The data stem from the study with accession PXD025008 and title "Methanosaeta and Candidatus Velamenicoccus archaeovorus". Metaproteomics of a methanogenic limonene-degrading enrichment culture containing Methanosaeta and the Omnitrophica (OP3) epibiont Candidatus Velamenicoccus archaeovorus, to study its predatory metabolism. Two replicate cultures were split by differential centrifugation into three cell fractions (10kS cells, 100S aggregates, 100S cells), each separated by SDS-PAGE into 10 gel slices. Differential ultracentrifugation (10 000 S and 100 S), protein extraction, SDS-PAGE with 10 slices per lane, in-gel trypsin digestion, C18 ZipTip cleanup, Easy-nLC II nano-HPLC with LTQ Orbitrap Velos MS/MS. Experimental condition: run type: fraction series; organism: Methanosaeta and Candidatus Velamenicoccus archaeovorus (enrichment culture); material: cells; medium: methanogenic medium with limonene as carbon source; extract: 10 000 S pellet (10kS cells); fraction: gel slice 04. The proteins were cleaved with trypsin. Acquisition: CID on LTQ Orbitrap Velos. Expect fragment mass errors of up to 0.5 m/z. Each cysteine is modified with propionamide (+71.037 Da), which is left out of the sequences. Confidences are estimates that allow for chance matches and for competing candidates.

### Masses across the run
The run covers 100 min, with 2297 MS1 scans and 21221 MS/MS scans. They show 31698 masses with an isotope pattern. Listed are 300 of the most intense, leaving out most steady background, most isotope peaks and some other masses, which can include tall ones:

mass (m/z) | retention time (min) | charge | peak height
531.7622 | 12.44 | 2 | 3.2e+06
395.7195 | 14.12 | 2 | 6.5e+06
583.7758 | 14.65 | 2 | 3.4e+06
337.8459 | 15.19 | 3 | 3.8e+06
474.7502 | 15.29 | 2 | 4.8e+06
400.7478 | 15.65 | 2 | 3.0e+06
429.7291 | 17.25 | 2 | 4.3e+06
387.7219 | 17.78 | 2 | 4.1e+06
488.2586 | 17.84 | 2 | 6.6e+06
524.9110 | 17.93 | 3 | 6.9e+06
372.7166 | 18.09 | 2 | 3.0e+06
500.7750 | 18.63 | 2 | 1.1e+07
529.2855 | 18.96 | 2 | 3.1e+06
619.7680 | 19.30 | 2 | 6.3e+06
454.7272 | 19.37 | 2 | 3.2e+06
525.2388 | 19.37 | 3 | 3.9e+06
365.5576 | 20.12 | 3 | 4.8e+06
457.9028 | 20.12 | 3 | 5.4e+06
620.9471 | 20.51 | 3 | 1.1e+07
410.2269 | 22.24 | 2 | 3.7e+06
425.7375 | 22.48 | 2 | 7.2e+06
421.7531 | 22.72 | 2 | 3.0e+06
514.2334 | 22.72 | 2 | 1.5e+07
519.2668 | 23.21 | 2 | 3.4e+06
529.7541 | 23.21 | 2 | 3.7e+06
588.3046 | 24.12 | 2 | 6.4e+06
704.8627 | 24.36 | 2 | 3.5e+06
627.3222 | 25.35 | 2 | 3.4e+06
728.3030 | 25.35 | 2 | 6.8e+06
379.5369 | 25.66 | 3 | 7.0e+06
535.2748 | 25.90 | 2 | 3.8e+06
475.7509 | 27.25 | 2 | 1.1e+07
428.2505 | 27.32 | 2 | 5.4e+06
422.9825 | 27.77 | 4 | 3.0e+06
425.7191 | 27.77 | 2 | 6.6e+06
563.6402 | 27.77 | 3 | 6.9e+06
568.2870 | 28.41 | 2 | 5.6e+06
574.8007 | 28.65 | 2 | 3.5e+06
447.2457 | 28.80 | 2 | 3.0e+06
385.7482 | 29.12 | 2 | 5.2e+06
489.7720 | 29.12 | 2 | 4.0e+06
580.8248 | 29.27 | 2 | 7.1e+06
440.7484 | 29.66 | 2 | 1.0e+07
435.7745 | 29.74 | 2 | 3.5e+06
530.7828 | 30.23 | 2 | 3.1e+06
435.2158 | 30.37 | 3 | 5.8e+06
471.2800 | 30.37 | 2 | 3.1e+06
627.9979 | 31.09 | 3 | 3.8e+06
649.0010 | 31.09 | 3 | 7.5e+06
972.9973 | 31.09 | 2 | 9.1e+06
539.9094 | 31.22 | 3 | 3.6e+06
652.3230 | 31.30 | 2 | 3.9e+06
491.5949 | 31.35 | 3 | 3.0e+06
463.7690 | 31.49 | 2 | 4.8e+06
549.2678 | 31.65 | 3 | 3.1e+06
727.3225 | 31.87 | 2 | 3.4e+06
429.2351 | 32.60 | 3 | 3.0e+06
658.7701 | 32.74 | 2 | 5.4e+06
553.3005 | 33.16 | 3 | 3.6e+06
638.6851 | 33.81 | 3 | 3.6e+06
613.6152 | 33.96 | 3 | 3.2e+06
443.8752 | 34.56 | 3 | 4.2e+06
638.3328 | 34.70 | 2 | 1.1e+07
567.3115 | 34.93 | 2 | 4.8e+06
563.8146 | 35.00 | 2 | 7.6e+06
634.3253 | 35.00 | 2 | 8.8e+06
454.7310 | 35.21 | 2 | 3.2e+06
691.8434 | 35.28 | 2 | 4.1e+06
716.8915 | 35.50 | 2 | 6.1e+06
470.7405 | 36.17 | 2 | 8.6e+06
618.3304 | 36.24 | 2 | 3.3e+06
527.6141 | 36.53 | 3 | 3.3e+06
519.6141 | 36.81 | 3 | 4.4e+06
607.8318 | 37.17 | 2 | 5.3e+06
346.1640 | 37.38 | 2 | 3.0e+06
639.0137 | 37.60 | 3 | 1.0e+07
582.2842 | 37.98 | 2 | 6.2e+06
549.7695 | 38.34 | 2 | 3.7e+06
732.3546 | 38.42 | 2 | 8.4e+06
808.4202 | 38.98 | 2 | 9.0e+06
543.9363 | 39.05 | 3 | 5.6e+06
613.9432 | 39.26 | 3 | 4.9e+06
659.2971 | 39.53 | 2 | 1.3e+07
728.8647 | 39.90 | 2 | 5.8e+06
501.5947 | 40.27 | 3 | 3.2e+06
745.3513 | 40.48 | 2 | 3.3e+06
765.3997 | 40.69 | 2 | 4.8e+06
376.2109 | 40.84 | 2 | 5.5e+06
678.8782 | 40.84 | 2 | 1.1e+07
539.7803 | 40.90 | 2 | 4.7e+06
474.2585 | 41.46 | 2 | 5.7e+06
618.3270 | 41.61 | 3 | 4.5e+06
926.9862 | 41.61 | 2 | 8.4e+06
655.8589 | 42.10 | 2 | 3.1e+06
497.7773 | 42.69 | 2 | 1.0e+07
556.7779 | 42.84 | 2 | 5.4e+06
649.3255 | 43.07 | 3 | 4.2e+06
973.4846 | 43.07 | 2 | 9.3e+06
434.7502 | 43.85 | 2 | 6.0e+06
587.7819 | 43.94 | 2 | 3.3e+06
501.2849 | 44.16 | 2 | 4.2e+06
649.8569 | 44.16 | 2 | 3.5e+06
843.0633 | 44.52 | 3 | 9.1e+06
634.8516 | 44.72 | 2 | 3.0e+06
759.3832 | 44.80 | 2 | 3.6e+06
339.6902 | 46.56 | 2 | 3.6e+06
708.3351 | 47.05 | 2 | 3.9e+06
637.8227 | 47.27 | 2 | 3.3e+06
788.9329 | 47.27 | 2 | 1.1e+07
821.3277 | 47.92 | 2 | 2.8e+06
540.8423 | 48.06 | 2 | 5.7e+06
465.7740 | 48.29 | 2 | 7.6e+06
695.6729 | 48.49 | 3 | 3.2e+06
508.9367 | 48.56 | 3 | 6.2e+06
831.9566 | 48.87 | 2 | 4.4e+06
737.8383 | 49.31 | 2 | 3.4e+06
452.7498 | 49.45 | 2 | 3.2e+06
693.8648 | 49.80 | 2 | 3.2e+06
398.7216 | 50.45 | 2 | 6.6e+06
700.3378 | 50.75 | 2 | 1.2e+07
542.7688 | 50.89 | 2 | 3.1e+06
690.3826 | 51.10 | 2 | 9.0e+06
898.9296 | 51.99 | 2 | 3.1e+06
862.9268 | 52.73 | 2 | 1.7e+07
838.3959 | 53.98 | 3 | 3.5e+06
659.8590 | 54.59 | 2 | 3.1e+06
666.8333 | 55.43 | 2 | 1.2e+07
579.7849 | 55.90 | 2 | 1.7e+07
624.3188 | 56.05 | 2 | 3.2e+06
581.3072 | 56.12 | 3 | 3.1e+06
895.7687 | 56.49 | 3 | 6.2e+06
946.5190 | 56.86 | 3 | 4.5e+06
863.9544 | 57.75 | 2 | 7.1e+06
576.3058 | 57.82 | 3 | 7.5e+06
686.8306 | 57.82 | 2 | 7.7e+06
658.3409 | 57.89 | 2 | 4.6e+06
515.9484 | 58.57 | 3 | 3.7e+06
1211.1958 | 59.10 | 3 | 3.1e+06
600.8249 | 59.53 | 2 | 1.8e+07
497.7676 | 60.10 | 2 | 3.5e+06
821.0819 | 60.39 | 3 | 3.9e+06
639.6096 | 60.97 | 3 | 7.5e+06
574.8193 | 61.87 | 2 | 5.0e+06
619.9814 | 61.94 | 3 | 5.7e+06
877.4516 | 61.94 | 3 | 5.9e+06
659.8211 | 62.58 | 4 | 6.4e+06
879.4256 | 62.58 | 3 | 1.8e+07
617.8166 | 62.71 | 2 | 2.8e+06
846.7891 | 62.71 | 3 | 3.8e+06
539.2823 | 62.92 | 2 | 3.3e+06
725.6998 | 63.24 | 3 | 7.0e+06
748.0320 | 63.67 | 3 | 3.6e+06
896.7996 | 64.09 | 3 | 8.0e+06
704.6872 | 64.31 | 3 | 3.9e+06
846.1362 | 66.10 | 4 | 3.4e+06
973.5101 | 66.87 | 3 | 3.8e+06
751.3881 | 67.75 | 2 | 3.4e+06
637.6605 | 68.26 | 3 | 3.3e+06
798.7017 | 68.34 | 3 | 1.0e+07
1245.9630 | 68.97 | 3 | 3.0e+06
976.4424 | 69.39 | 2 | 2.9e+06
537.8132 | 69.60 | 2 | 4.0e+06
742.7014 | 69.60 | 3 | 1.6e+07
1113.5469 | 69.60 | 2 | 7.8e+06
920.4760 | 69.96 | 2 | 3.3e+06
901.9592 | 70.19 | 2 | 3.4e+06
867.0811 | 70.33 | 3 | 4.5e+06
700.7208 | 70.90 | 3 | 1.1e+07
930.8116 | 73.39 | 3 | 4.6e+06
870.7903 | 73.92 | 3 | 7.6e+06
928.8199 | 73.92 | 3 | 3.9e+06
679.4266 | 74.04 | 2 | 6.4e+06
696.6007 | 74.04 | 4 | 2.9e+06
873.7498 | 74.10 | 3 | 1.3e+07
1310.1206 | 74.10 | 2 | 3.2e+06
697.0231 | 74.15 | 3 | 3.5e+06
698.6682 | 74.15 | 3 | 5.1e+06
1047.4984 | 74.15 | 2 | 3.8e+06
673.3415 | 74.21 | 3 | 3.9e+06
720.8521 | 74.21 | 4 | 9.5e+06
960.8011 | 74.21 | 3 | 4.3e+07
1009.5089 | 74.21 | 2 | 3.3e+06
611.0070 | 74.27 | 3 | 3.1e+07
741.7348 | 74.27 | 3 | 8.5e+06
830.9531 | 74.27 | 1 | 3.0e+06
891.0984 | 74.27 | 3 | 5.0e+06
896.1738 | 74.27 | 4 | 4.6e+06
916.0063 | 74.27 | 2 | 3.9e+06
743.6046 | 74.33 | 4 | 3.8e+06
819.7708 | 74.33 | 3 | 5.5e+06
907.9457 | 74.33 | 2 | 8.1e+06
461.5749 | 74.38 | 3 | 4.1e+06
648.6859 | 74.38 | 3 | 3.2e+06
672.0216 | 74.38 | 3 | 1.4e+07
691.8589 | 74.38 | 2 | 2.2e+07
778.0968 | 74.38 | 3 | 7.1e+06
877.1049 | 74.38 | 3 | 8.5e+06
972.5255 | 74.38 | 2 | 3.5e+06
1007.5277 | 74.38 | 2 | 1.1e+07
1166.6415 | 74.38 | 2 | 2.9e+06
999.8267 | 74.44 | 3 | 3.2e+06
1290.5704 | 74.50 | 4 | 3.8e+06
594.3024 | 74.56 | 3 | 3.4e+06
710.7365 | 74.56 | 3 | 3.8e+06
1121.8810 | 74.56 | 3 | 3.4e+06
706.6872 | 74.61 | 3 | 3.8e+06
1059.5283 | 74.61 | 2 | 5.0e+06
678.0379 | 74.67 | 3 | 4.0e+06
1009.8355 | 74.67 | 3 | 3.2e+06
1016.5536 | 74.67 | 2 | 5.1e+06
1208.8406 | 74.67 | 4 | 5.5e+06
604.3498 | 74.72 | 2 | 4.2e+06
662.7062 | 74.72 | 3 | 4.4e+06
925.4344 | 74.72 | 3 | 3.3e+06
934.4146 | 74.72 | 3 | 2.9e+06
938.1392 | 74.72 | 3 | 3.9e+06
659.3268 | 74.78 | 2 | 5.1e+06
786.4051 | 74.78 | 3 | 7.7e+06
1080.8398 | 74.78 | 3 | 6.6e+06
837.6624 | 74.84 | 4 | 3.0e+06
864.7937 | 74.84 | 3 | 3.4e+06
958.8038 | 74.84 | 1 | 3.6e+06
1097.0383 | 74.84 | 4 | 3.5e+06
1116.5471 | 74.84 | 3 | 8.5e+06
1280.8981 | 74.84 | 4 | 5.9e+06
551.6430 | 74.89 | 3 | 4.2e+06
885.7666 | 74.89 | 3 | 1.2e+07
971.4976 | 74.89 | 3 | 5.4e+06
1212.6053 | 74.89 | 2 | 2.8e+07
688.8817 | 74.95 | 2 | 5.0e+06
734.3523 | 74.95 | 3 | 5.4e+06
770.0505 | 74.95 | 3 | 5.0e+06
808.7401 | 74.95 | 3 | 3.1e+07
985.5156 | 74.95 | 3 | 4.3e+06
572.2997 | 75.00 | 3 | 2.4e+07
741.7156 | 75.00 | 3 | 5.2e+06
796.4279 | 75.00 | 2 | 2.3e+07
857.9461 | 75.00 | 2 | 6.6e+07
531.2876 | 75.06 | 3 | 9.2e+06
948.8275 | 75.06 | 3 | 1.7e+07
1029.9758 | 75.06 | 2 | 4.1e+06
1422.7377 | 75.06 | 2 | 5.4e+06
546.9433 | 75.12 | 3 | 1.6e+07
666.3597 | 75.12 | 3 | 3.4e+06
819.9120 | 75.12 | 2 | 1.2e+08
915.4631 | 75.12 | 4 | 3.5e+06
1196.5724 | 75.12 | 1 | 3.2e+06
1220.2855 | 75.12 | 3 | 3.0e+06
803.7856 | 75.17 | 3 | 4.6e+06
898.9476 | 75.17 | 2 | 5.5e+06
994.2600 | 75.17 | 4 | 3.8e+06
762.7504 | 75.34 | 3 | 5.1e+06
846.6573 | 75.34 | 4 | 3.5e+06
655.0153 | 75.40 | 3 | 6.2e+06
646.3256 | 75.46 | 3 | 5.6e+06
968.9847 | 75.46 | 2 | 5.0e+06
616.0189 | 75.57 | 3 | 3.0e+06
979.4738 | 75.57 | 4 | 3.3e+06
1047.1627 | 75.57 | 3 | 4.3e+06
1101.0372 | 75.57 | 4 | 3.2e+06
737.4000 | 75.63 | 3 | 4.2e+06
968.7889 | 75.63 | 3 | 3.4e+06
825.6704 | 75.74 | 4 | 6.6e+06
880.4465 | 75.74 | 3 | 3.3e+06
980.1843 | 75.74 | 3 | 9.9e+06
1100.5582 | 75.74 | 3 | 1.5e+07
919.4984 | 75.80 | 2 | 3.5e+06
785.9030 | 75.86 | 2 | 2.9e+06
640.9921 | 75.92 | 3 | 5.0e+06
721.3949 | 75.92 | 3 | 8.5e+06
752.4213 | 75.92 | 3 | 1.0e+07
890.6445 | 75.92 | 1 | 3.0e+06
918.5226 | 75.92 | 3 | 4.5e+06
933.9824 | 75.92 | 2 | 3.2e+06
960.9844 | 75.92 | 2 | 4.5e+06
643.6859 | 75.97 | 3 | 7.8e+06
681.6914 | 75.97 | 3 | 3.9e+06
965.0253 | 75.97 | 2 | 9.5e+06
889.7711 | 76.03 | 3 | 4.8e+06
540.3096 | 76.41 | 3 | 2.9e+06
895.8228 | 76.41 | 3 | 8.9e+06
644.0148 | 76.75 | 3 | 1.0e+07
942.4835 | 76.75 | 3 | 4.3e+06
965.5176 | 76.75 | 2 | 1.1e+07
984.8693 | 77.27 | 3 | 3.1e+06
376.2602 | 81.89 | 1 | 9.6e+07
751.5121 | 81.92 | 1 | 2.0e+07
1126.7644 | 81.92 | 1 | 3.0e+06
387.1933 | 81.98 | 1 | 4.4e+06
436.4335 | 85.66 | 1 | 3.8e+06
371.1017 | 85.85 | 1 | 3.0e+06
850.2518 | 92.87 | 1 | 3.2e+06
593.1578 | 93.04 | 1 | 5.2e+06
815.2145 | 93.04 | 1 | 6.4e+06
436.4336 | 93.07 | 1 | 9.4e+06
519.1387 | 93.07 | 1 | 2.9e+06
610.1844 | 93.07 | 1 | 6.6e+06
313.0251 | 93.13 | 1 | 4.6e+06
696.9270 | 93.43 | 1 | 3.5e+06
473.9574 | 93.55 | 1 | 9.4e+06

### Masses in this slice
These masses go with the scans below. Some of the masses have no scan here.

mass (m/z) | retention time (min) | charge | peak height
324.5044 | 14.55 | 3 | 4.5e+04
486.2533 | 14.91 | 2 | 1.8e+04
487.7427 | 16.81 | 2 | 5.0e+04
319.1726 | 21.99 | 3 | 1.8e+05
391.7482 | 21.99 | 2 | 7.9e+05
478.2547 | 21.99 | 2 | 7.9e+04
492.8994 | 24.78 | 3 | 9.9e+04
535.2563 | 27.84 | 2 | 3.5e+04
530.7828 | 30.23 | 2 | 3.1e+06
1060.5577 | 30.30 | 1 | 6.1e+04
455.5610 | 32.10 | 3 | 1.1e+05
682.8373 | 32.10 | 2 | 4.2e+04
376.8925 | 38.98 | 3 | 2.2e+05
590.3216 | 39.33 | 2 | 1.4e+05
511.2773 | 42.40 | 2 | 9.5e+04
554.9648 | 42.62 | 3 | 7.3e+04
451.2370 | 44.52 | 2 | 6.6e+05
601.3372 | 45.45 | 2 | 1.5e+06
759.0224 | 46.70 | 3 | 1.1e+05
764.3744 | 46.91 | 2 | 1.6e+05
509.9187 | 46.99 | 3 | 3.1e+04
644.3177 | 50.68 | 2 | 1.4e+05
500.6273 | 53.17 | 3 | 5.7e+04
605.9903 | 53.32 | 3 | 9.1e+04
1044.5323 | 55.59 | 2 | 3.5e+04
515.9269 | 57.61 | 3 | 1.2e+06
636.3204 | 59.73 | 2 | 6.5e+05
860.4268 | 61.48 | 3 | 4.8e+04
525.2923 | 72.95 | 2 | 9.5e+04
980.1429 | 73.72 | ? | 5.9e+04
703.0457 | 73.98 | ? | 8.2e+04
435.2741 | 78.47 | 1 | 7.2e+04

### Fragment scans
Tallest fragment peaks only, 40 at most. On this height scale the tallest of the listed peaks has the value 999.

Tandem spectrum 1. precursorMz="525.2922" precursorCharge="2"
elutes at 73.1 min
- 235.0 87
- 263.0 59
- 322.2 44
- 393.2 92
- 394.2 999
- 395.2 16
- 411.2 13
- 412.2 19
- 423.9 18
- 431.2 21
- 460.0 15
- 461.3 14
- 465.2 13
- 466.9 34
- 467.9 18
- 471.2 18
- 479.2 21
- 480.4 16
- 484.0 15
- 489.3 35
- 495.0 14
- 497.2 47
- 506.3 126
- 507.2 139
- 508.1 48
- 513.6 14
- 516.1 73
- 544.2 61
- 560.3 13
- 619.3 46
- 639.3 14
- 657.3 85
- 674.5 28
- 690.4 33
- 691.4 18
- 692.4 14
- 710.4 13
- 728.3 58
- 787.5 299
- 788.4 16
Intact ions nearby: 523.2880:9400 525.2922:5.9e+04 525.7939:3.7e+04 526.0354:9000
Top candidate: DFPALLAFR
Estimated confidence: 0.99
Other candidates: nothing close
Marked peaks: {"y2": 322.2, "y3": 393.2, "y4": 506.3, "y5": 619.3, "y6": 690.4, "y7": 787.5, "y7²⁺": 394.2, "b2": 263.0, "b4": 431.2, "b5": 544.2, "b6": 657.3, "b7": 728.3, "y4-NH3": 489.3, "a2": 235.0, "y6 M+1": 691.4, "y7 M+1": 788.4}

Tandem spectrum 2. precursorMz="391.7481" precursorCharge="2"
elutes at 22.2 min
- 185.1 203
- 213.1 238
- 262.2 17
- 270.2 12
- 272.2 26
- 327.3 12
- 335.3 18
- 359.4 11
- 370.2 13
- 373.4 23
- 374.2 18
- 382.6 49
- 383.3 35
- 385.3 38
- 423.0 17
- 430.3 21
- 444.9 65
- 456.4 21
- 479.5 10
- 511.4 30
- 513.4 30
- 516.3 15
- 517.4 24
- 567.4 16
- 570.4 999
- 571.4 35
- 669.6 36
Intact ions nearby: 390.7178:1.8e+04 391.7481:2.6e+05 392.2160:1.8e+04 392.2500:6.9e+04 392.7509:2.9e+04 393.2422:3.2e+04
Top candidate: IVGGAIPR
Estimated confidence: 0.99
Other candidates: nothing close
Marked peaks: {"y2": 272.2, "y3": 385.3, "y4": 456.4, "y5": 513.4, "y6": 570.4, "y7": 669.6, "b2": 213.1, "b4": 327.3, "b6": 511.4, "a2": 185.1, "y6 M+1": 571.4}

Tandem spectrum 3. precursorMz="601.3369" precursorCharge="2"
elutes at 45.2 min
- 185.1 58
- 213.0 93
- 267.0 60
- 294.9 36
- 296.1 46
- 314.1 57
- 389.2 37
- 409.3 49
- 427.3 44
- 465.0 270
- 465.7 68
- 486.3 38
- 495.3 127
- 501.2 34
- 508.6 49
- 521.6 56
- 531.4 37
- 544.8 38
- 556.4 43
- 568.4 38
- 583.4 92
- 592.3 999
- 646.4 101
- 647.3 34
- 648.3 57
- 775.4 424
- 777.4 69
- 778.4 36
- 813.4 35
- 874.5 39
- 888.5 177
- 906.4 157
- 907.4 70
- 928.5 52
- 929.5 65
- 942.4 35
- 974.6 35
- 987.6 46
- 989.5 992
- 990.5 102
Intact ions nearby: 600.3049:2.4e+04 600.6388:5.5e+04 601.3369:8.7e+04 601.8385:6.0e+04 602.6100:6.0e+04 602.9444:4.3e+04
Top candidate: IVTIEDAAELK
Estimated confidence: 0.99
Other candidates: nothing close
Marked peaks: {"y3": 389.2, "y5": 531.4, "y6": 646.4, "y7": 775.4, "y8": 888.5, "y9": 989.5, "y9²⁺": 495.3, "y10²⁺": 544.8, "b2": 213.0, "b3": 314.1, "b4": 427.3, "b5": 556.4, "b8": 813.4, "b9": 942.4, "b3-H2O": 296.1, "b4-H2O": 409.3, "a2": 185.1, "precursor-H2O²⁺": 592.3, "y6 M+1": 647.3, "y9 M+1": 990.5}

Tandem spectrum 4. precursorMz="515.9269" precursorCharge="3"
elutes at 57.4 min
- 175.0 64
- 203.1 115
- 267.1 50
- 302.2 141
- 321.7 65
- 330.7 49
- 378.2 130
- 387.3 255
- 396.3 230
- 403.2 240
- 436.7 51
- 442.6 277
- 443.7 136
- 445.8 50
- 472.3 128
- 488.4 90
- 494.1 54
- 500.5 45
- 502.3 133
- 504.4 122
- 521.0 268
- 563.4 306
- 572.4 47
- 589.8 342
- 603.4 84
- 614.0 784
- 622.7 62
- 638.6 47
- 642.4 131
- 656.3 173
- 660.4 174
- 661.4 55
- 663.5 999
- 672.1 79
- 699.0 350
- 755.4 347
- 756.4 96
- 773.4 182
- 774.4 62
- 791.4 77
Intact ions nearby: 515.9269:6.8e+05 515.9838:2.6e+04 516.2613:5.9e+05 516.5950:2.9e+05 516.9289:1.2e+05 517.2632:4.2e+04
Top candidate: MPEMNGIEALAEIK
Estimated confidence: 0.35
Other candidates: nothing close
Marked peaks: {"b5": 603.4, "b6": 660.4, "y13-H2O²⁺": 699.0, "b6-H2O": 642.4, "b7²⁺ or y7²⁺": 387.3, "y9²⁺ or b4-NH3": 472.3, "b7 or y7": 773.4, "b6 M+1": 661.4}

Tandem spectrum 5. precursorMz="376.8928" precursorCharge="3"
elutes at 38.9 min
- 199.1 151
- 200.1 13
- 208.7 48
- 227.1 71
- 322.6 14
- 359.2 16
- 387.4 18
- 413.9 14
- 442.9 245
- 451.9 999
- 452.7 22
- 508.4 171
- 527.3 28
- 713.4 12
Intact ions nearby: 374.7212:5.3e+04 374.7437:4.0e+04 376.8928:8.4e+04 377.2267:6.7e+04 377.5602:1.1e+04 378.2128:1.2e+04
Top candidate: LIEELDLKR
Estimated confidence: 0.99
Other candidates: nothing close
Marked peaks: {"y3²⁺": 208.7, "y7²⁺": 451.9, "y8²⁺": 508.4, "b2": 227.1, "b6": 713.4, "y7-H2O²⁺": 442.9, "a2": 199.1}

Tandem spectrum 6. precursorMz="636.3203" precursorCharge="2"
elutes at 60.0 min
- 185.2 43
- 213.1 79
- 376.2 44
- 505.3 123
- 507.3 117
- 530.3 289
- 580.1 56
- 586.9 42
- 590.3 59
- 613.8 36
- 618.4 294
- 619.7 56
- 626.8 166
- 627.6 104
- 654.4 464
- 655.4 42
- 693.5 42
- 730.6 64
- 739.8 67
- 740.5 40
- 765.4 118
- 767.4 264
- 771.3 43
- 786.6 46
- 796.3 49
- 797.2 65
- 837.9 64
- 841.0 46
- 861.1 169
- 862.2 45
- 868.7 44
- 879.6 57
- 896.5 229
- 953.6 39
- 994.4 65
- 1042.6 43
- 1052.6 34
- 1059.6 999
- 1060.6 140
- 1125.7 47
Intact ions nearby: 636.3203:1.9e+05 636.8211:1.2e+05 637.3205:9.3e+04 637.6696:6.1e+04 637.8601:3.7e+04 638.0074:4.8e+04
Top candidate: VIYEIFNDMK
Estimated confidence: 0.99
Other candidates: nothing close
Marked peaks: {"y4": 507.3, "y5": 654.4, "y6": 767.4, "y7": 896.5, "y8": 1059.6, "y8²⁺": 530.3, "y9²⁺": 586.9, "b4": 505.3, "b5": 618.4, "b6": 765.4, "b7": 879.6, "b8": 994.4, "b9": 1125.7, "y8-NH3": 1042.6, "a2": 185.2, "a5": 590.3, "y5 M+1": 655.4, "y8 M+1": 1060.6}

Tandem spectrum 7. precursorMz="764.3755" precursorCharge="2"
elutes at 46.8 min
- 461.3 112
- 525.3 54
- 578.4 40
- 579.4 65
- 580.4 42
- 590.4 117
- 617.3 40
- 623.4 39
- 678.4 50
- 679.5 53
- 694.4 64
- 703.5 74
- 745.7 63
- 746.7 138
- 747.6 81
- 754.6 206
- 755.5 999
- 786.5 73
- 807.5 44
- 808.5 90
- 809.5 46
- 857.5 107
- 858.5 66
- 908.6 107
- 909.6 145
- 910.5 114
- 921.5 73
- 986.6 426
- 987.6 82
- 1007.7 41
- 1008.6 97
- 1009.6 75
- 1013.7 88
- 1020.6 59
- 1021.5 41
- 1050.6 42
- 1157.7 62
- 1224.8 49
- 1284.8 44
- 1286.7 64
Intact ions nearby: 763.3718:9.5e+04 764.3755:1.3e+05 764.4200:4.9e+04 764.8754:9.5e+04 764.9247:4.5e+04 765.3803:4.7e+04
Top candidate: QLEGNPWLEAENK
Estimated confidence: 0.99
Other candidates: nothing close
Marked peaks: {"y4": 461.3, "y5": 590.4, "y6": 703.5, "y8": 986.6, "y10": 1157.7, "y10²⁺": 579.4, "y11": 1286.7, "b5-NH3": 525.3, "b7-H2O": 807.5, "b7-NH3": 808.5, "b8-NH3": 921.5, "b9-NH3": 1050.6, "precursor-H2O²⁺": 755.5, "b7-NH3 M+1": 809.5, "y8 M+1": 987.6}

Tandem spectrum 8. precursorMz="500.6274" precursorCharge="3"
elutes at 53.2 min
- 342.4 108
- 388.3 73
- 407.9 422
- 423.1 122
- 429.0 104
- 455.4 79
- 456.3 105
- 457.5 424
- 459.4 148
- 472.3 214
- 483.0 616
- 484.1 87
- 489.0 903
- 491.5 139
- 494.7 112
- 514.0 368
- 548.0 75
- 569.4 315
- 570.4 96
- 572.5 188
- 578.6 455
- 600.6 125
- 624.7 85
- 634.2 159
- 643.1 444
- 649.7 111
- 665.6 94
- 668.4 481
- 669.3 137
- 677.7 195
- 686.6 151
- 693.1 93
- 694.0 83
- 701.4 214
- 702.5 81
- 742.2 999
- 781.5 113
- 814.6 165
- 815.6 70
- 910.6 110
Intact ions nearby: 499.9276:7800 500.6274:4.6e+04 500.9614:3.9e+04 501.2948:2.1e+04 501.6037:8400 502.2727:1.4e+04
Top candidate: QSEELVIELALKK
Estimated confidence: 0.99
Other candidates: nothing close
Marked peaks: {"y3": 388.3, "y4": 459.4, "y5": 572.5, "y6": 701.4, "y7": 814.6, "y7²⁺": 407.9, "y8²⁺": 457.5, "y9²⁺": 514.0, "y10²⁺": 578.6, "y11²⁺": 643.1, "y12²⁺": 686.6, "b5-H2O": 569.4, "b7-H2O": 781.5, "b10-H2O²⁺": 548.0, "b6-H2O or b12-H2O²⁺": 668.4, "b12²⁺ or y12-H2O²⁺": 677.7, "precursor-H2O³⁺": 494.7, "b5-H2O M+1": 570.4, "y6 M+1": 702.5, "y7 M+1": 815.6}

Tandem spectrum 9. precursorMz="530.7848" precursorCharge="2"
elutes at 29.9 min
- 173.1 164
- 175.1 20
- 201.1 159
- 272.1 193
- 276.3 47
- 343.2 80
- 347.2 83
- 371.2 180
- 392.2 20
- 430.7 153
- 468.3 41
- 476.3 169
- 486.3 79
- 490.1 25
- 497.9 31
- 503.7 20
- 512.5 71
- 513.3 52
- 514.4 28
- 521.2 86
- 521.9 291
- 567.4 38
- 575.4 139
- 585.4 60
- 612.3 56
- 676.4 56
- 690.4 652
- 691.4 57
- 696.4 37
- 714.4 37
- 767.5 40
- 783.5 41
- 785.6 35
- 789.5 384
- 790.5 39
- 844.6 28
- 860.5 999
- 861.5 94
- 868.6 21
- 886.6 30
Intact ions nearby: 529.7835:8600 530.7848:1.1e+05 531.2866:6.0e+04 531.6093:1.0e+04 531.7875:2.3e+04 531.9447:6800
Top candidate: SIAVDVEATR
Estimated confidence: 0.99
Other candidates: nothing close
Marked peaks: {"y1": 175.1, "y2": 276.3, "y3": 347.2, "y4": 476.3, "y5": 575.4, "y6": 690.4, "y7": 789.5, "y8": 860.5, "y8²⁺": 430.7, "b2": 201.1, "b3": 272.1, "b4": 371.2, "b5": 486.3, "b6": 585.4, "b7": 714.4, "b8": 785.6, "b9": 886.6, "b5-H2O": 468.3, "b6-H2O": 567.4, "b7-H2O": 696.4, "b8-H2O": 767.5, "b9-H2O": 868.6, "a2": 173.1, "a4": 343.2, "precursor-H2O²⁺": 521.9, "y6 M+1": 691.4, "y7 M+1": 790.5, "y8 M+1": 861.5}

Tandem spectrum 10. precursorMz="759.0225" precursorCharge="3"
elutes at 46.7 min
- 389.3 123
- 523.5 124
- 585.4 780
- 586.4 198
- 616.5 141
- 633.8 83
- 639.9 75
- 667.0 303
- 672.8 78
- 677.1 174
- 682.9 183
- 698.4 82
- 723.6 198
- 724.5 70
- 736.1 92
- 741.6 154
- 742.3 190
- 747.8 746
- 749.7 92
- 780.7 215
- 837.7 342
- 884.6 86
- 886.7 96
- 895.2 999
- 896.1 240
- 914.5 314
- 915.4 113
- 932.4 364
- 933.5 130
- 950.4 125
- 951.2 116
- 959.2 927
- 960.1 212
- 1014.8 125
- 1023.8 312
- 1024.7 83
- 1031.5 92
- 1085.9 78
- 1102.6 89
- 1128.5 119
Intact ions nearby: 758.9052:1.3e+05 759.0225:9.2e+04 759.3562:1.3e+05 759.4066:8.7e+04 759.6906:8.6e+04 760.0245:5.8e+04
Top candidate: DNEQDNNLTSVLANTREEGR
Estimated confidence: 0.99
Other candidates: nothing close
Marked peaks: {"y8": 932.4, "y9²⁺": 523.5, "y11²⁺": 616.5, "y12²⁺": 667.0, "y13²⁺": 723.6, "y14²⁺": 780.7, "y15²⁺": 837.7, "y16²⁺": 895.2, "y17²⁺": 959.2, "y17³⁺": 639.9, "y18²⁺": 1023.8, "y18³⁺": 682.9, "b12²⁺": 672.8, "y8-H2O": 914.5, "b16-H2O²⁺": 884.6, "y8-H2O M+1": 915.4, "y8 M+1": 933.5}

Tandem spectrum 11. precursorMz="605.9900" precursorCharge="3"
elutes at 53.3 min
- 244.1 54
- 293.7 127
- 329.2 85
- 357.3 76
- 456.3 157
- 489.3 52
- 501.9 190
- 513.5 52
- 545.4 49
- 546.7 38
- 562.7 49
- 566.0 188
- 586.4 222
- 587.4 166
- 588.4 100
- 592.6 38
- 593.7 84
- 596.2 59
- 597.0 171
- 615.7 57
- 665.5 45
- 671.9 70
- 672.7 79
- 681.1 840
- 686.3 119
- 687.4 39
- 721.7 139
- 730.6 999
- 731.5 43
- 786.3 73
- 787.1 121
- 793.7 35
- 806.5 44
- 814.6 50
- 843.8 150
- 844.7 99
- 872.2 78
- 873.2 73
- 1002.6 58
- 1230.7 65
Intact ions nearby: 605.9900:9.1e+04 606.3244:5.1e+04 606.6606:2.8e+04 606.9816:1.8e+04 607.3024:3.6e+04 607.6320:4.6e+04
Top candidate: AGDIVMVKPVGYPWGAR
Estimated confidence: 0.99
Other candidates: nothing close
Marked peaks: {"y4": 489.3, "y5": 586.4, "y5²⁺": 293.7, "y7": 806.5, "y9": 1002.6, "y9²⁺": 501.9, "y10²⁺": 566.0, "y12²⁺": 681.1, "y13²⁺": 730.6, "y14²⁺": 787.1, "b3": 244.1, "b4": 357.3, "b7": 686.3, "b8": 814.6, "b12": 1230.7, "b15²⁺": 786.3, "a4": 329.2, "b5 or b9²⁺": 456.3, "b7 M+1": 687.4}

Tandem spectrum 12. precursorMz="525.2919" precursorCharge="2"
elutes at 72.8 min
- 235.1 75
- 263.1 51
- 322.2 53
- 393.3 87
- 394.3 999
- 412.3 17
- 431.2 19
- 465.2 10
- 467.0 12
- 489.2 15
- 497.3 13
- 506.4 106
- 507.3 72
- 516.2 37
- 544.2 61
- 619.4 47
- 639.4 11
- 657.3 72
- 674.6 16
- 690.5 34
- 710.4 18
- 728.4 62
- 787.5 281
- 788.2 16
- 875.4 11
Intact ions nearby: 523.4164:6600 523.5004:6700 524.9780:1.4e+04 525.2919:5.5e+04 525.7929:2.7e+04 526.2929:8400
Same precursor as scan 1 and at about the same time. Recurring here: scan 1's b7, y2, y3, y4, y5, y6, y7 and y7²⁺.
Top candidate: DFPALLAFR
Estimated confidence: 0.99
Other candidates: nothing close
Marked peaks: {"y2": 322.2, "y3": 393.3, "y4": 506.4, "y5": 619.4, "y6": 690.5, "y7": 787.5, "y7²⁺": 394.3, "b2": 263.1, "b4": 431.2, "b5": 544.2, "b6": 657.3, "b7": 728.4, "b7-H2O": 710.4, "a2": 235.1}

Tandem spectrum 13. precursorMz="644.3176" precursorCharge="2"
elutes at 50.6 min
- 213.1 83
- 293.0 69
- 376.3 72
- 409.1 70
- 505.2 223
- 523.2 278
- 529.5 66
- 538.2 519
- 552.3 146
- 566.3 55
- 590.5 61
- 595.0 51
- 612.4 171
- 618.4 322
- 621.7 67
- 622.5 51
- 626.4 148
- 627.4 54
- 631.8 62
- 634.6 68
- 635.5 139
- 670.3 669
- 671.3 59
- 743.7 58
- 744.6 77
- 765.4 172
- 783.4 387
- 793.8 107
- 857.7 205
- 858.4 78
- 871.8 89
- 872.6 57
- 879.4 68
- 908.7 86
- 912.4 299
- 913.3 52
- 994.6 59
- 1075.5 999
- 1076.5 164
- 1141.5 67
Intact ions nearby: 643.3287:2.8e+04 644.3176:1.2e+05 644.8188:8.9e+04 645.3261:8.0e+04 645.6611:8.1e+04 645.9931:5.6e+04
Relative to scan 6, this peptide measures about 15.99 Da heavier. The peaks in common include that scan's b5, b6, b7 and b8. Shifted by that mass: scan 6's b9 to 1141.5, y4 to 523.2, y5 to 670.3, y6 to 783.4, y7 to 912.4.
Top candidate: VIYEIFNDM(ox)K
Estimated confidence: 0.99
Other candidates: nothing close
Marked peaks: {"y3": 409.1, "y4": 523.2, "y5": 670.3, "y6": 783.4, "y7": 912.4, "y8": 1075.5, "y8²⁺": 538.2, "y9²⁺": 595.0, "b2": 213.1, "b3": 376.3, "b5": 618.4, "b6": 765.4, "b7": 879.4, "b8": 994.6, "b9": 1141.5, "b4 or y4-H2O": 505.2, "precursor-H2O²⁺": 635.5, "y5 M+1": 671.3, "y7 M+1": 913.3, "y8 M+1": 1076.5}

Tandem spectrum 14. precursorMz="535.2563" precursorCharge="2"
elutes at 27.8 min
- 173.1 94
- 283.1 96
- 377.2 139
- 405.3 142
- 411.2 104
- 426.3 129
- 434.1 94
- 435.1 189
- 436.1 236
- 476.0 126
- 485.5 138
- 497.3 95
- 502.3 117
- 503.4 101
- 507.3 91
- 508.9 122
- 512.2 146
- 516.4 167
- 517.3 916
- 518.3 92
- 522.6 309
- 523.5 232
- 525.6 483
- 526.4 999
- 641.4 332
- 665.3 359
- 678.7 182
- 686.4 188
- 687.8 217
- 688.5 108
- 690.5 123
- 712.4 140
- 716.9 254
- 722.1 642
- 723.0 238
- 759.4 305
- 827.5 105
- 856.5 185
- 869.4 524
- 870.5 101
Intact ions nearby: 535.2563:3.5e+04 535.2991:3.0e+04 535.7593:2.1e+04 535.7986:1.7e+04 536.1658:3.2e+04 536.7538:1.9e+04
Top candidate: no confident match

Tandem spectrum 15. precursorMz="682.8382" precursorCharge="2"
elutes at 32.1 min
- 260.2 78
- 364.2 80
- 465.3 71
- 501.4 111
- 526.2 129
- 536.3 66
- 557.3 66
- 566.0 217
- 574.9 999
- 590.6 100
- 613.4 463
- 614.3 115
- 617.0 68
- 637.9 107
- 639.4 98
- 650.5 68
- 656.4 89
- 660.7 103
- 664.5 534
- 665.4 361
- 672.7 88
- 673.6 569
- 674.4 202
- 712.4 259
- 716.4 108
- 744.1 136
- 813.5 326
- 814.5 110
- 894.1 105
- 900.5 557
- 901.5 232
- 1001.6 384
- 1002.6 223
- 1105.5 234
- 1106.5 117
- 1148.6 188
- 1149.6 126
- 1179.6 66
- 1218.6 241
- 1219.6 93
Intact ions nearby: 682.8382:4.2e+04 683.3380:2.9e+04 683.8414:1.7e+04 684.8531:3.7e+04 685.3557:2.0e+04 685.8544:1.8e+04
Top candidate: SEFTSTVSHELK
Estimated confidence: 0.99
Other candidates: nothing close
Marked peaks: {"y2": 260.2, "y4": 526.2, "y5": 613.4, "y6": 712.4, "y7": 813.5, "y8": 900.5, "y9": 1001.6, "y9²⁺": 501.4, "y10": 1148.6, "y10²⁺": 574.9, "y11²⁺": 639.4, "b3": 364.2, "b4": 465.3, "b10": 1105.5, "b11": 1218.6, "y10-H2O²⁺": 566.0, "precursor-H2O²⁺": 673.6, "y5 M+1": 614.3, "y7 M+1": 814.5, "y8 M+1": 901.5, "y9 M+1": 1002.6, "b10 M+1": 1106.5, "y10 M+1": 1149.6, "b11 M+1": 1219.6}

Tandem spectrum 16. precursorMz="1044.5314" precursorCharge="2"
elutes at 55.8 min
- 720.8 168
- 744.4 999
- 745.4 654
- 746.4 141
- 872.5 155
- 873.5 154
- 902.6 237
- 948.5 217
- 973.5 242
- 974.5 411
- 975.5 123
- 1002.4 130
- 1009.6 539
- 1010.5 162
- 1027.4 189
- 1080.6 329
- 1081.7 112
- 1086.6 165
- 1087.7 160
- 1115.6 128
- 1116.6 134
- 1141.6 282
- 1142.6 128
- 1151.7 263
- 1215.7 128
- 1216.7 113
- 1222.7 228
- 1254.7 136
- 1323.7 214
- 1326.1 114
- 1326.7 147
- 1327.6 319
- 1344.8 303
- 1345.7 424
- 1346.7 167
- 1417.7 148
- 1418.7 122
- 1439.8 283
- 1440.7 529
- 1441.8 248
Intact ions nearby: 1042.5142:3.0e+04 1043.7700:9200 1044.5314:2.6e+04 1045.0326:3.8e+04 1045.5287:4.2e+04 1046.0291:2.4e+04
Top candidate: TAIFDTPQGAITQPLETER
Estimated confidence: 0.90
Other candidates: nothing close
Marked peaks: {"y6": 744.4, "y7": 872.5, "y8": 973.5, "y9": 1086.6, "y13": 1439.8, "b10": 1002.4, "b11": 1115.6, "b13": 1344.8, "b13-H2O": 1326.7}

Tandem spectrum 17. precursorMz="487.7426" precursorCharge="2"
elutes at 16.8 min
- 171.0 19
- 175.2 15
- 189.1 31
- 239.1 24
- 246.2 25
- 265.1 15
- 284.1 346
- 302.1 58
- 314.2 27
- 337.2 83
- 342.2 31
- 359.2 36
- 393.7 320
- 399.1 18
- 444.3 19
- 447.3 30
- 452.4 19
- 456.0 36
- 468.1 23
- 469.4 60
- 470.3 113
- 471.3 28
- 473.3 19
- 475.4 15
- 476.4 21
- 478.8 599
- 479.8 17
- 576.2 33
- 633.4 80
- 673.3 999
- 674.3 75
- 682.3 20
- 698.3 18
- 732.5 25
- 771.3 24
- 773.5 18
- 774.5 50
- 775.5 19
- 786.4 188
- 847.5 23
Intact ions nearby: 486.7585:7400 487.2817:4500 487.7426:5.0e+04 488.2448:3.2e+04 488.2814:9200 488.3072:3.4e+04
Top candidate: STLPEGADGK
Estimated confidence: 0.99
Other candidates: nothing close
Marked peaks: {"y5": 447.3, "y6": 576.2, "y7": 673.3, "y7²⁺": 337.2, "y8": 786.4, "y8²⁺": 393.7, "b2": 189.1, "b8": 771.3, "b3-H2O": 284.1, "precursor-H2O²⁺": 478.8, "y7 M+1": 674.3}

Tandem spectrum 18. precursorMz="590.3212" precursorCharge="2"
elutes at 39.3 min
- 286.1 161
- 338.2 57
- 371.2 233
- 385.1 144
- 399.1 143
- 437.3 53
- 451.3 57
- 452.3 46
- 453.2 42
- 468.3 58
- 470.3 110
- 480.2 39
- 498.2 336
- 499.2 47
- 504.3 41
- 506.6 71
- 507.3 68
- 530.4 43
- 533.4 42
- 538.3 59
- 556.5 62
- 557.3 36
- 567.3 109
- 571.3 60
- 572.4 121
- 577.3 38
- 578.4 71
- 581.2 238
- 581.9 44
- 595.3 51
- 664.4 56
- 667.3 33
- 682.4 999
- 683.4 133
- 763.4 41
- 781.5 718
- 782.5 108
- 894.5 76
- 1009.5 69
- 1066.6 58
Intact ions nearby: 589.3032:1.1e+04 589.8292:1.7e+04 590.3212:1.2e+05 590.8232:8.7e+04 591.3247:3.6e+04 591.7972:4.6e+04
Top candidate: IGDIVSGTVYR
Estimated confidence: 0.99
Other candidates: nothing close
Marked peaks: {"y2": 338.2, "y3": 437.3, "y4": 538.3, "y5": 595.3, "y6": 682.4, "y7": 781.5, "y8": 894.5, "y9": 1009.5, "y10": 1066.6, "b3": 286.1, "b4": 399.1, "b5": 498.2, "y5-H2O": 577.3, "y5-NH3": 578.4, "y6-H2O": 664.4, "y7-H2O": 763.4, "b5-H2O": 480.2, "b6-H2O": 567.3, "a4": 371.2, "a5": 470.3, "precursor-H2O²⁺": 581.2, "b5 M+1": 499.2, "y6 M+1": 683.4, "y7 M+1": 782.5}

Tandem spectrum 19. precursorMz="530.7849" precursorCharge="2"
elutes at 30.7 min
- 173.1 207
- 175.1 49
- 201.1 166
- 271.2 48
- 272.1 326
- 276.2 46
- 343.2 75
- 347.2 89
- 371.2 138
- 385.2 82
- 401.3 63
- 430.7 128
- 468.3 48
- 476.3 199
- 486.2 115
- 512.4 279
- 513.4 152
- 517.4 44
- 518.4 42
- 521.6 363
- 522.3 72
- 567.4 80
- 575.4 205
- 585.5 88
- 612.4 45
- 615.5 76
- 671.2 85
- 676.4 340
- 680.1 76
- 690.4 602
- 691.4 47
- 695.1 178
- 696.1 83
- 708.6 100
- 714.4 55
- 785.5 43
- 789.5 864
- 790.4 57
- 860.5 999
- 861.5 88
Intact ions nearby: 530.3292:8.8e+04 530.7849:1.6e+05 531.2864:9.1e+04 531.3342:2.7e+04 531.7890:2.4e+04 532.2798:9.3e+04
The same precursor as scan 9. Recurring here: that scan's y2, y3, y4, y5, y6, y7, y8 and y8²⁺.
Top candidate: SIAVDVEATR
Estimated confidence: 0.99
Other candidates: nothing close
Marked peaks: {"y1": 175.1, "y2": 276.2, "y3": 347.2, "y4": 476.3, "y5": 575.4, "y6": 690.4, "y7": 789.5, "y8": 860.5, "y8²⁺": 430.7, "b2": 201.1, "b3": 272.1, "b4": 371.2, "b5": 486.2, "b7": 714.4, "b8": 785.5, "b5-H2O": 468.3, "b6-H2O": 567.4, "a2": 173.1, "a4": 343.2, "precursor-H2O²⁺": 521.6, "y6 M+1": 691.4, "y7 M+1": 790.4, "y8 M+1": 861.5}

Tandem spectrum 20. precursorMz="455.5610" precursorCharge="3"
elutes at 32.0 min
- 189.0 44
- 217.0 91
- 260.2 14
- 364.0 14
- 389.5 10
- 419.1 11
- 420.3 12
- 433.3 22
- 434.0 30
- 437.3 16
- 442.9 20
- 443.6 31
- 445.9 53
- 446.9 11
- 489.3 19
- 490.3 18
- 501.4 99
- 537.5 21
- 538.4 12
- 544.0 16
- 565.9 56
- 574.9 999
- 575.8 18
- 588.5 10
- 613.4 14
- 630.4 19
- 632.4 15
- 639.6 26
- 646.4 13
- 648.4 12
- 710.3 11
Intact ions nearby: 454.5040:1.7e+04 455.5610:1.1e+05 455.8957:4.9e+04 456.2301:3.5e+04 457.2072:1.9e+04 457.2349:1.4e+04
Same neutral mass as scan 15, at another charge and at about the same time. The peaks in common include scan 15's y9²⁺, y10²⁺ and y11²⁺.
Top candidate: SEFTSTVSHELK
Estimated confidence: 0.99
Other candidates: nothing close
Marked peaks: {"y9²⁺": 501.4, "y10²⁺": 574.9, "y11²⁺": 639.6, "b2": 217.0, "y10-H2O²⁺": 565.9, "a2": 189.0}

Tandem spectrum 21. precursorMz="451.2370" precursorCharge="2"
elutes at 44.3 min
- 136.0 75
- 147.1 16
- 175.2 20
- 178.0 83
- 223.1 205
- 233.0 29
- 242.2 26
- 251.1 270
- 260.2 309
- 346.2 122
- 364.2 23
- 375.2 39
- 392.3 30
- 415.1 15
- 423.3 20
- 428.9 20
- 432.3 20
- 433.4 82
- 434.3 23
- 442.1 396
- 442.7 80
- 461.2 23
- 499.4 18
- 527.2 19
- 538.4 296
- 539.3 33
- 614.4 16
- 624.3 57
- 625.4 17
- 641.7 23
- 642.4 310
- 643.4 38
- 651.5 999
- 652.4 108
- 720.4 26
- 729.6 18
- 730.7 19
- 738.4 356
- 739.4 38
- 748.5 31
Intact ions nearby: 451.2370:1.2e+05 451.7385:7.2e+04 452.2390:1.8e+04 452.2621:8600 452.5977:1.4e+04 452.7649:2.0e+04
Top candidate: YSLYDLK
Estimated confidence: 0.99
Other candidates: nothing close
Marked peaks: {"y1": 147.1, "y2": 260.2, "y3": 375.2, "y4": 538.4, "y5": 651.5, "y6": 738.4, "b2": 251.1, "b3": 364.2, "b5": 642.4, "y2-H2O": 242.2, "y6-H2O": 720.4, "b2-H2O": 233.0, "b3-H2O": 346.2, "b5-H2O": 624.3, "a2": 223.1, "precursor-H2O²⁺": 442.1, "y4 M+1": 539.3, "b5-H2O M+1": 625.4, "b5 M+1": 643.4, "y5 M+1": 652.4, "y6 M+1": 739.4}

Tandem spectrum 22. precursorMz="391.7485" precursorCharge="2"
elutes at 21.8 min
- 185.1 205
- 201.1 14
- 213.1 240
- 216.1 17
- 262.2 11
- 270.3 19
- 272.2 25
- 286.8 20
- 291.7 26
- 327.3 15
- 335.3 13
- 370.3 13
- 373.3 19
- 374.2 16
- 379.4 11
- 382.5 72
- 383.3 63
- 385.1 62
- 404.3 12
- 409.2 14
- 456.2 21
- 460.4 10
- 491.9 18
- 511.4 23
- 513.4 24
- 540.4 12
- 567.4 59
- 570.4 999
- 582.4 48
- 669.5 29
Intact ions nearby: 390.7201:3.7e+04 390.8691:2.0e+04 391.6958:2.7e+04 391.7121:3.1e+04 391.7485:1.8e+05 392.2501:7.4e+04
The same precursor as scan 2 and at about the same time. Recurring here: that scan's b2, b6, y2, y4, y5, y6 and y7.
Top candidate: IVGGAIPR
Estimated confidence: 0.99
Other candidates: nothing close
Marked peaks: {"y2": 272.2, "y4": 456.2, "y5": 513.4, "y6": 570.4, "y7": 669.5, "b2": 213.1, "b6": 511.4, "a2": 185.1}

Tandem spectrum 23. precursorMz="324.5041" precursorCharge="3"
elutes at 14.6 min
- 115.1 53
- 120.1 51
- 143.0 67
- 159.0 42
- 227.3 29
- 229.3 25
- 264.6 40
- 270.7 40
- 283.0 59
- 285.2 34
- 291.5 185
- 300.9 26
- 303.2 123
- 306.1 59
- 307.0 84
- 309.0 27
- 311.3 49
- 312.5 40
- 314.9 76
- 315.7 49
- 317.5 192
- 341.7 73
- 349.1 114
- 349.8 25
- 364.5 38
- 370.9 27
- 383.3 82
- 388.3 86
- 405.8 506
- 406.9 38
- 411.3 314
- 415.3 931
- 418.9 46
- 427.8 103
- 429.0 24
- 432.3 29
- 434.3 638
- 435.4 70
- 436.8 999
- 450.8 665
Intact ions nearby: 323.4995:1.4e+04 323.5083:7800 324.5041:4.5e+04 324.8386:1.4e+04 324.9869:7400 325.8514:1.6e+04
Top candidate: AAM(ox)LHDIGK
Estimated confidence: 0.98
Other candidates: nothing close
Marked peaks: {"y4": 432.3, "y7²⁺": 415.3, "y8²⁺": 450.8, "b2": 143.0, "a2": 115.1}

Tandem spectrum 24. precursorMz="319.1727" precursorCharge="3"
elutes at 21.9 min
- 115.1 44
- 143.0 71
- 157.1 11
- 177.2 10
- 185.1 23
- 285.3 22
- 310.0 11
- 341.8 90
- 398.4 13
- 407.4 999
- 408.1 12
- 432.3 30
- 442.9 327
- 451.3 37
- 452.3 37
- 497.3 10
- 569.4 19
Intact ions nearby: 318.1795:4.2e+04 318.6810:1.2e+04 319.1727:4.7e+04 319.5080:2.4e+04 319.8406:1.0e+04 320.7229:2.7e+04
Compared with scan 23, the neutral mass is about 15.99 Da lighter. Recurring here: that scan's b2 and y4. Shifted by that mass, divided by the ion's charge: that scan's y7²⁺ to 407.4, y8²⁺ to 442.9.
Top candidate: AAMLHDIGK
Estimated confidence: 0.99
Other candidates: nothing close
Marked peaks: {"y4": 432.3, "y5": 569.4, "y5²⁺": 285.3, "y6²⁺": 341.8, "y7²⁺": 407.4, "y8²⁺": 442.9, "b2": 143.0, "a2": 115.1}

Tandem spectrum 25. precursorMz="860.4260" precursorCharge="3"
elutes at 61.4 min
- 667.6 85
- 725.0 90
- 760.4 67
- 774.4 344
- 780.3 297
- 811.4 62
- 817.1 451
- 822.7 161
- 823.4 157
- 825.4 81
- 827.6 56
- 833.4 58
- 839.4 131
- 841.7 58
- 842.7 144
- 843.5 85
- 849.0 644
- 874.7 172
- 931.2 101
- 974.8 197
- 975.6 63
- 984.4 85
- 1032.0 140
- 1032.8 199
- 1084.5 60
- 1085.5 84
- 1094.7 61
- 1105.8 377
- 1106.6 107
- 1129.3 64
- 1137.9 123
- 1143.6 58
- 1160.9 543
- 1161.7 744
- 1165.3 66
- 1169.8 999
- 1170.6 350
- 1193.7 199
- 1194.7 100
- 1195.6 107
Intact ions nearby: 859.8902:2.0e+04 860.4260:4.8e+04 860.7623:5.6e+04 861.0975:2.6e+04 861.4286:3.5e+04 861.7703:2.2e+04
Top candidate: IQQM(ox)DSIDALDSMNKVTLGLENK
Estimated confidence: 0.90
Other candidates: nothing close
Marked peaks: {"y7": 774.4, "y13²⁺": 725.0, "y15²⁺": 817.1, "y16²⁺": 874.7, "y17²⁺": 931.2, "y18²⁺": 974.8, "y19²⁺": 1032.0, "y20²⁺": 1105.8, "y21²⁺": 1169.8, "y21³⁺": 780.3, "y12²⁺ or b12²⁺": 667.6}

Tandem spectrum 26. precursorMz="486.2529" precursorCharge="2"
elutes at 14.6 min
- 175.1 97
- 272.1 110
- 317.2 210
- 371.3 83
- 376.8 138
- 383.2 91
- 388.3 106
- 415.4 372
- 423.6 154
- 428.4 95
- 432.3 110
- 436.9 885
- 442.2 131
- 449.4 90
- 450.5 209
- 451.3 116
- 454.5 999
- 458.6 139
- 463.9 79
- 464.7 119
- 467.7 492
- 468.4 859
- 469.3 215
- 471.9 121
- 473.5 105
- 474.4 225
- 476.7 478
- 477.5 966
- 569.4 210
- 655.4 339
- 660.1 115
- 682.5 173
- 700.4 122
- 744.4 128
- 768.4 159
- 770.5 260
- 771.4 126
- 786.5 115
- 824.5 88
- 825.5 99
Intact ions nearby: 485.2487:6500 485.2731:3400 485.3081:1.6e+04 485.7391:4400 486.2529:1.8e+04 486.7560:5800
Against scan 24, this peptide measures about 15.99 Da heavier. Shared peaks include that scan's y4 and y5. Shifted by that mass, divided by the ion's charge: that scan's y7²⁺ to 415.4.
Top candidate: AAM(ox)LHDIGK
Estimated confidence: 0.99
Other candidates: nothing close
Marked peaks: {"y3": 317.2, "y4": 432.3, "y5": 569.4, "y6": 682.5, "y7²⁺": 415.4, "b6": 655.4, "b7": 768.4, "b8": 825.5, "b3-H2O": 272.1, "precursor-H2O²⁺": 477.5}

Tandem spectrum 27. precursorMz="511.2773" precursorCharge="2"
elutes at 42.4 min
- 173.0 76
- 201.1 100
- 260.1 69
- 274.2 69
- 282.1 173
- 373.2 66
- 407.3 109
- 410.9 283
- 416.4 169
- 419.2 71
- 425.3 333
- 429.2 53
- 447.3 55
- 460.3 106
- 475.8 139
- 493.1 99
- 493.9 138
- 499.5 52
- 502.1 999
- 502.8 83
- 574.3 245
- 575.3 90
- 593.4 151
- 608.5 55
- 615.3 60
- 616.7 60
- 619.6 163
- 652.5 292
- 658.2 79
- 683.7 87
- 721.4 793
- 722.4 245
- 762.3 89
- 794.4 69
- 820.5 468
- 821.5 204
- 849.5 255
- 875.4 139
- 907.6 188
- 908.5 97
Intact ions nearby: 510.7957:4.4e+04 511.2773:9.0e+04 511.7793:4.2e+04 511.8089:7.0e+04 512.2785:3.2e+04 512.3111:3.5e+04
Top candidate: ATQQWFLK
Estimated confidence: 0.99
Other candidates: nothing close
Marked peaks: {"y2": 260.1, "y3": 407.3, "y4": 593.4, "y5": 721.4, "y6": 849.5, "y6²⁺": 425.3, "y7²⁺": 475.8, "b2": 173.0, "b4": 429.2, "b5": 615.3, "b6": 762.3, "b7": 875.4, "precursor-H2O²⁺": 502.1, "y5 M+1": 722.4}

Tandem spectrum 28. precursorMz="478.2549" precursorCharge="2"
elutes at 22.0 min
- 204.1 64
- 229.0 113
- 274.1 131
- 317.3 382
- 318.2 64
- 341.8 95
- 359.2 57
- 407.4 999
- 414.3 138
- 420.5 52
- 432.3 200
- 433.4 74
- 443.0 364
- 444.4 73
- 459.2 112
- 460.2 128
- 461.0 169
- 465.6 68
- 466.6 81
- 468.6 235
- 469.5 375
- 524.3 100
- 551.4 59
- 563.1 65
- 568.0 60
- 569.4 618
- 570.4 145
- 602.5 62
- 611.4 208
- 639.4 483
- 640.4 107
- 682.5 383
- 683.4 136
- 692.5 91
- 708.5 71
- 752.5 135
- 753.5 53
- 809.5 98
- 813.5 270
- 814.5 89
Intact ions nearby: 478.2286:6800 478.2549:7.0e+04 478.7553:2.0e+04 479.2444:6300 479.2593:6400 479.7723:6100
The same neutral mass as scan 24, at another charge and at about the same time. Shared peaks include scan 24's y4, y5, y6²⁺, y7²⁺ and y8²⁺.
Top candidate: AAMLHDIGK
Estimated confidence: 0.99
Other candidates: nothing close
Marked peaks: {"y2": 204.1, "y3": 317.3, "y4": 432.3, "y5": 569.4, "y6": 682.5, "y6²⁺": 341.8, "y7": 813.5, "y7²⁺": 407.4, "y8²⁺": 443.0, "b3": 274.1, "b5": 524.3, "b6": 639.4, "b7": 752.5, "b8": 809.5, "y4-H2O": 414.3, "y5-H2O": 551.4, "a4": 359.2, "a6": 611.4, "precursor-H2O²⁺": 469.5, "y4 M+1": 433.4, "y5 M+1": 570.4, "b6 M+1": 640.4, "y6 M+1": 683.4, "b7 M+1": 753.5, "y7 M+1": 814.5}

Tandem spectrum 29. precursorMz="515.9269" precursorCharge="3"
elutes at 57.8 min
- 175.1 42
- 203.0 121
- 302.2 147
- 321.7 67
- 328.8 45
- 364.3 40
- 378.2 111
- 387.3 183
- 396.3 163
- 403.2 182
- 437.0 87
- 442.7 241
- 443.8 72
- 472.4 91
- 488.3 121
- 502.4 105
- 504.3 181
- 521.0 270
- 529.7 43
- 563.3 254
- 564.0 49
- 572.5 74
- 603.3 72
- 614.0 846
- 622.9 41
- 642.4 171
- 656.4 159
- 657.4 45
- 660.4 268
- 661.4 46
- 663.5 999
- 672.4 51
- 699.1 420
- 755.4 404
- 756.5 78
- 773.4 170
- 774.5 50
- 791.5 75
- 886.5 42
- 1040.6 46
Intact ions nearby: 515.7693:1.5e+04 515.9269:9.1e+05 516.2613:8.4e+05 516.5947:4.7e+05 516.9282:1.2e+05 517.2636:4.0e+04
Top candidate: MPEMNGIEALAEIK
Estimated confidence: 0.55
Other candidates: nothing close
Marked peaks: {"y8": 886.5, "y9²⁺": 472.4, "y10²⁺": 529.7, "b5": 603.3, "b5²⁺": 302.2, "b6": 660.4, "y10-NH3": 1040.6, "y13-H2O²⁺": 699.1, "b6-H2O": 642.4, "b7-H2O": 755.4, "b8-H2O²⁺": 442.7, "b7-H2O²⁺ or y7-H2O²⁺": 378.2, "y7²⁺ or b7²⁺": 387.3, "b7 or y7": 773.4, "b6 M+1": 661.4, "b7-H2O M+1": 756.5}

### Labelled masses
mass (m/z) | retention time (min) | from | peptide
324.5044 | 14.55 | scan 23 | AAM(ox)LHDIGK
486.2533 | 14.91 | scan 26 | AAM(ox)LHDIGK
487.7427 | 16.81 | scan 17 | STLPEGADGK
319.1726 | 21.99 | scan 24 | AAMLHDIGK
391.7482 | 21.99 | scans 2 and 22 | IVGGAIPR
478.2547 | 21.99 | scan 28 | AAMLHDIGK
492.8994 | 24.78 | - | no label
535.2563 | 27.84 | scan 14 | no label
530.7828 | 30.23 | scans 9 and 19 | SIAVDVEATR
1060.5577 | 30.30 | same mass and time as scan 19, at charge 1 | SIAVDVEATR
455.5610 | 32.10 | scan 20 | SEFTSTVSHELK
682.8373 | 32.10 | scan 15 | SEFTSTVSHELK
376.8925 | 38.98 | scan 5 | LIEELDLKR
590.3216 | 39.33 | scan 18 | IGDIVSGTVYR
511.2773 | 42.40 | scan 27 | ATQQWFLK
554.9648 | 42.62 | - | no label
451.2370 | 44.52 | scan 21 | YSLYDLK
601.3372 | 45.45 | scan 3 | IVTIEDAAELK
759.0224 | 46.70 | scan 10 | DNEQDNNLTSVLANTREEGR
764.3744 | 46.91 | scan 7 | QLEGNPWLEAENK
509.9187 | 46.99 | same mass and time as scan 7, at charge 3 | QLEGNPWLEAENK
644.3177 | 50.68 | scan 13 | VIYEIFNDM(ox)K
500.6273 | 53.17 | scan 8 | QSEELVIELALKK
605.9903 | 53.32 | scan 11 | AGDIVMVKPVGYPWGAR
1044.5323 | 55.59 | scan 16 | TAIFDTPQGAITQPLETER
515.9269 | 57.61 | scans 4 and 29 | MPEMNGIEALAEIK (uncertain)
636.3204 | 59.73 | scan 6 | VIYEIFNDMK
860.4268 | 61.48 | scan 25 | IQQM(ox)DSIDALDSMNKVTLGLENK
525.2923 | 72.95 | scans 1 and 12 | DFPALLAFR
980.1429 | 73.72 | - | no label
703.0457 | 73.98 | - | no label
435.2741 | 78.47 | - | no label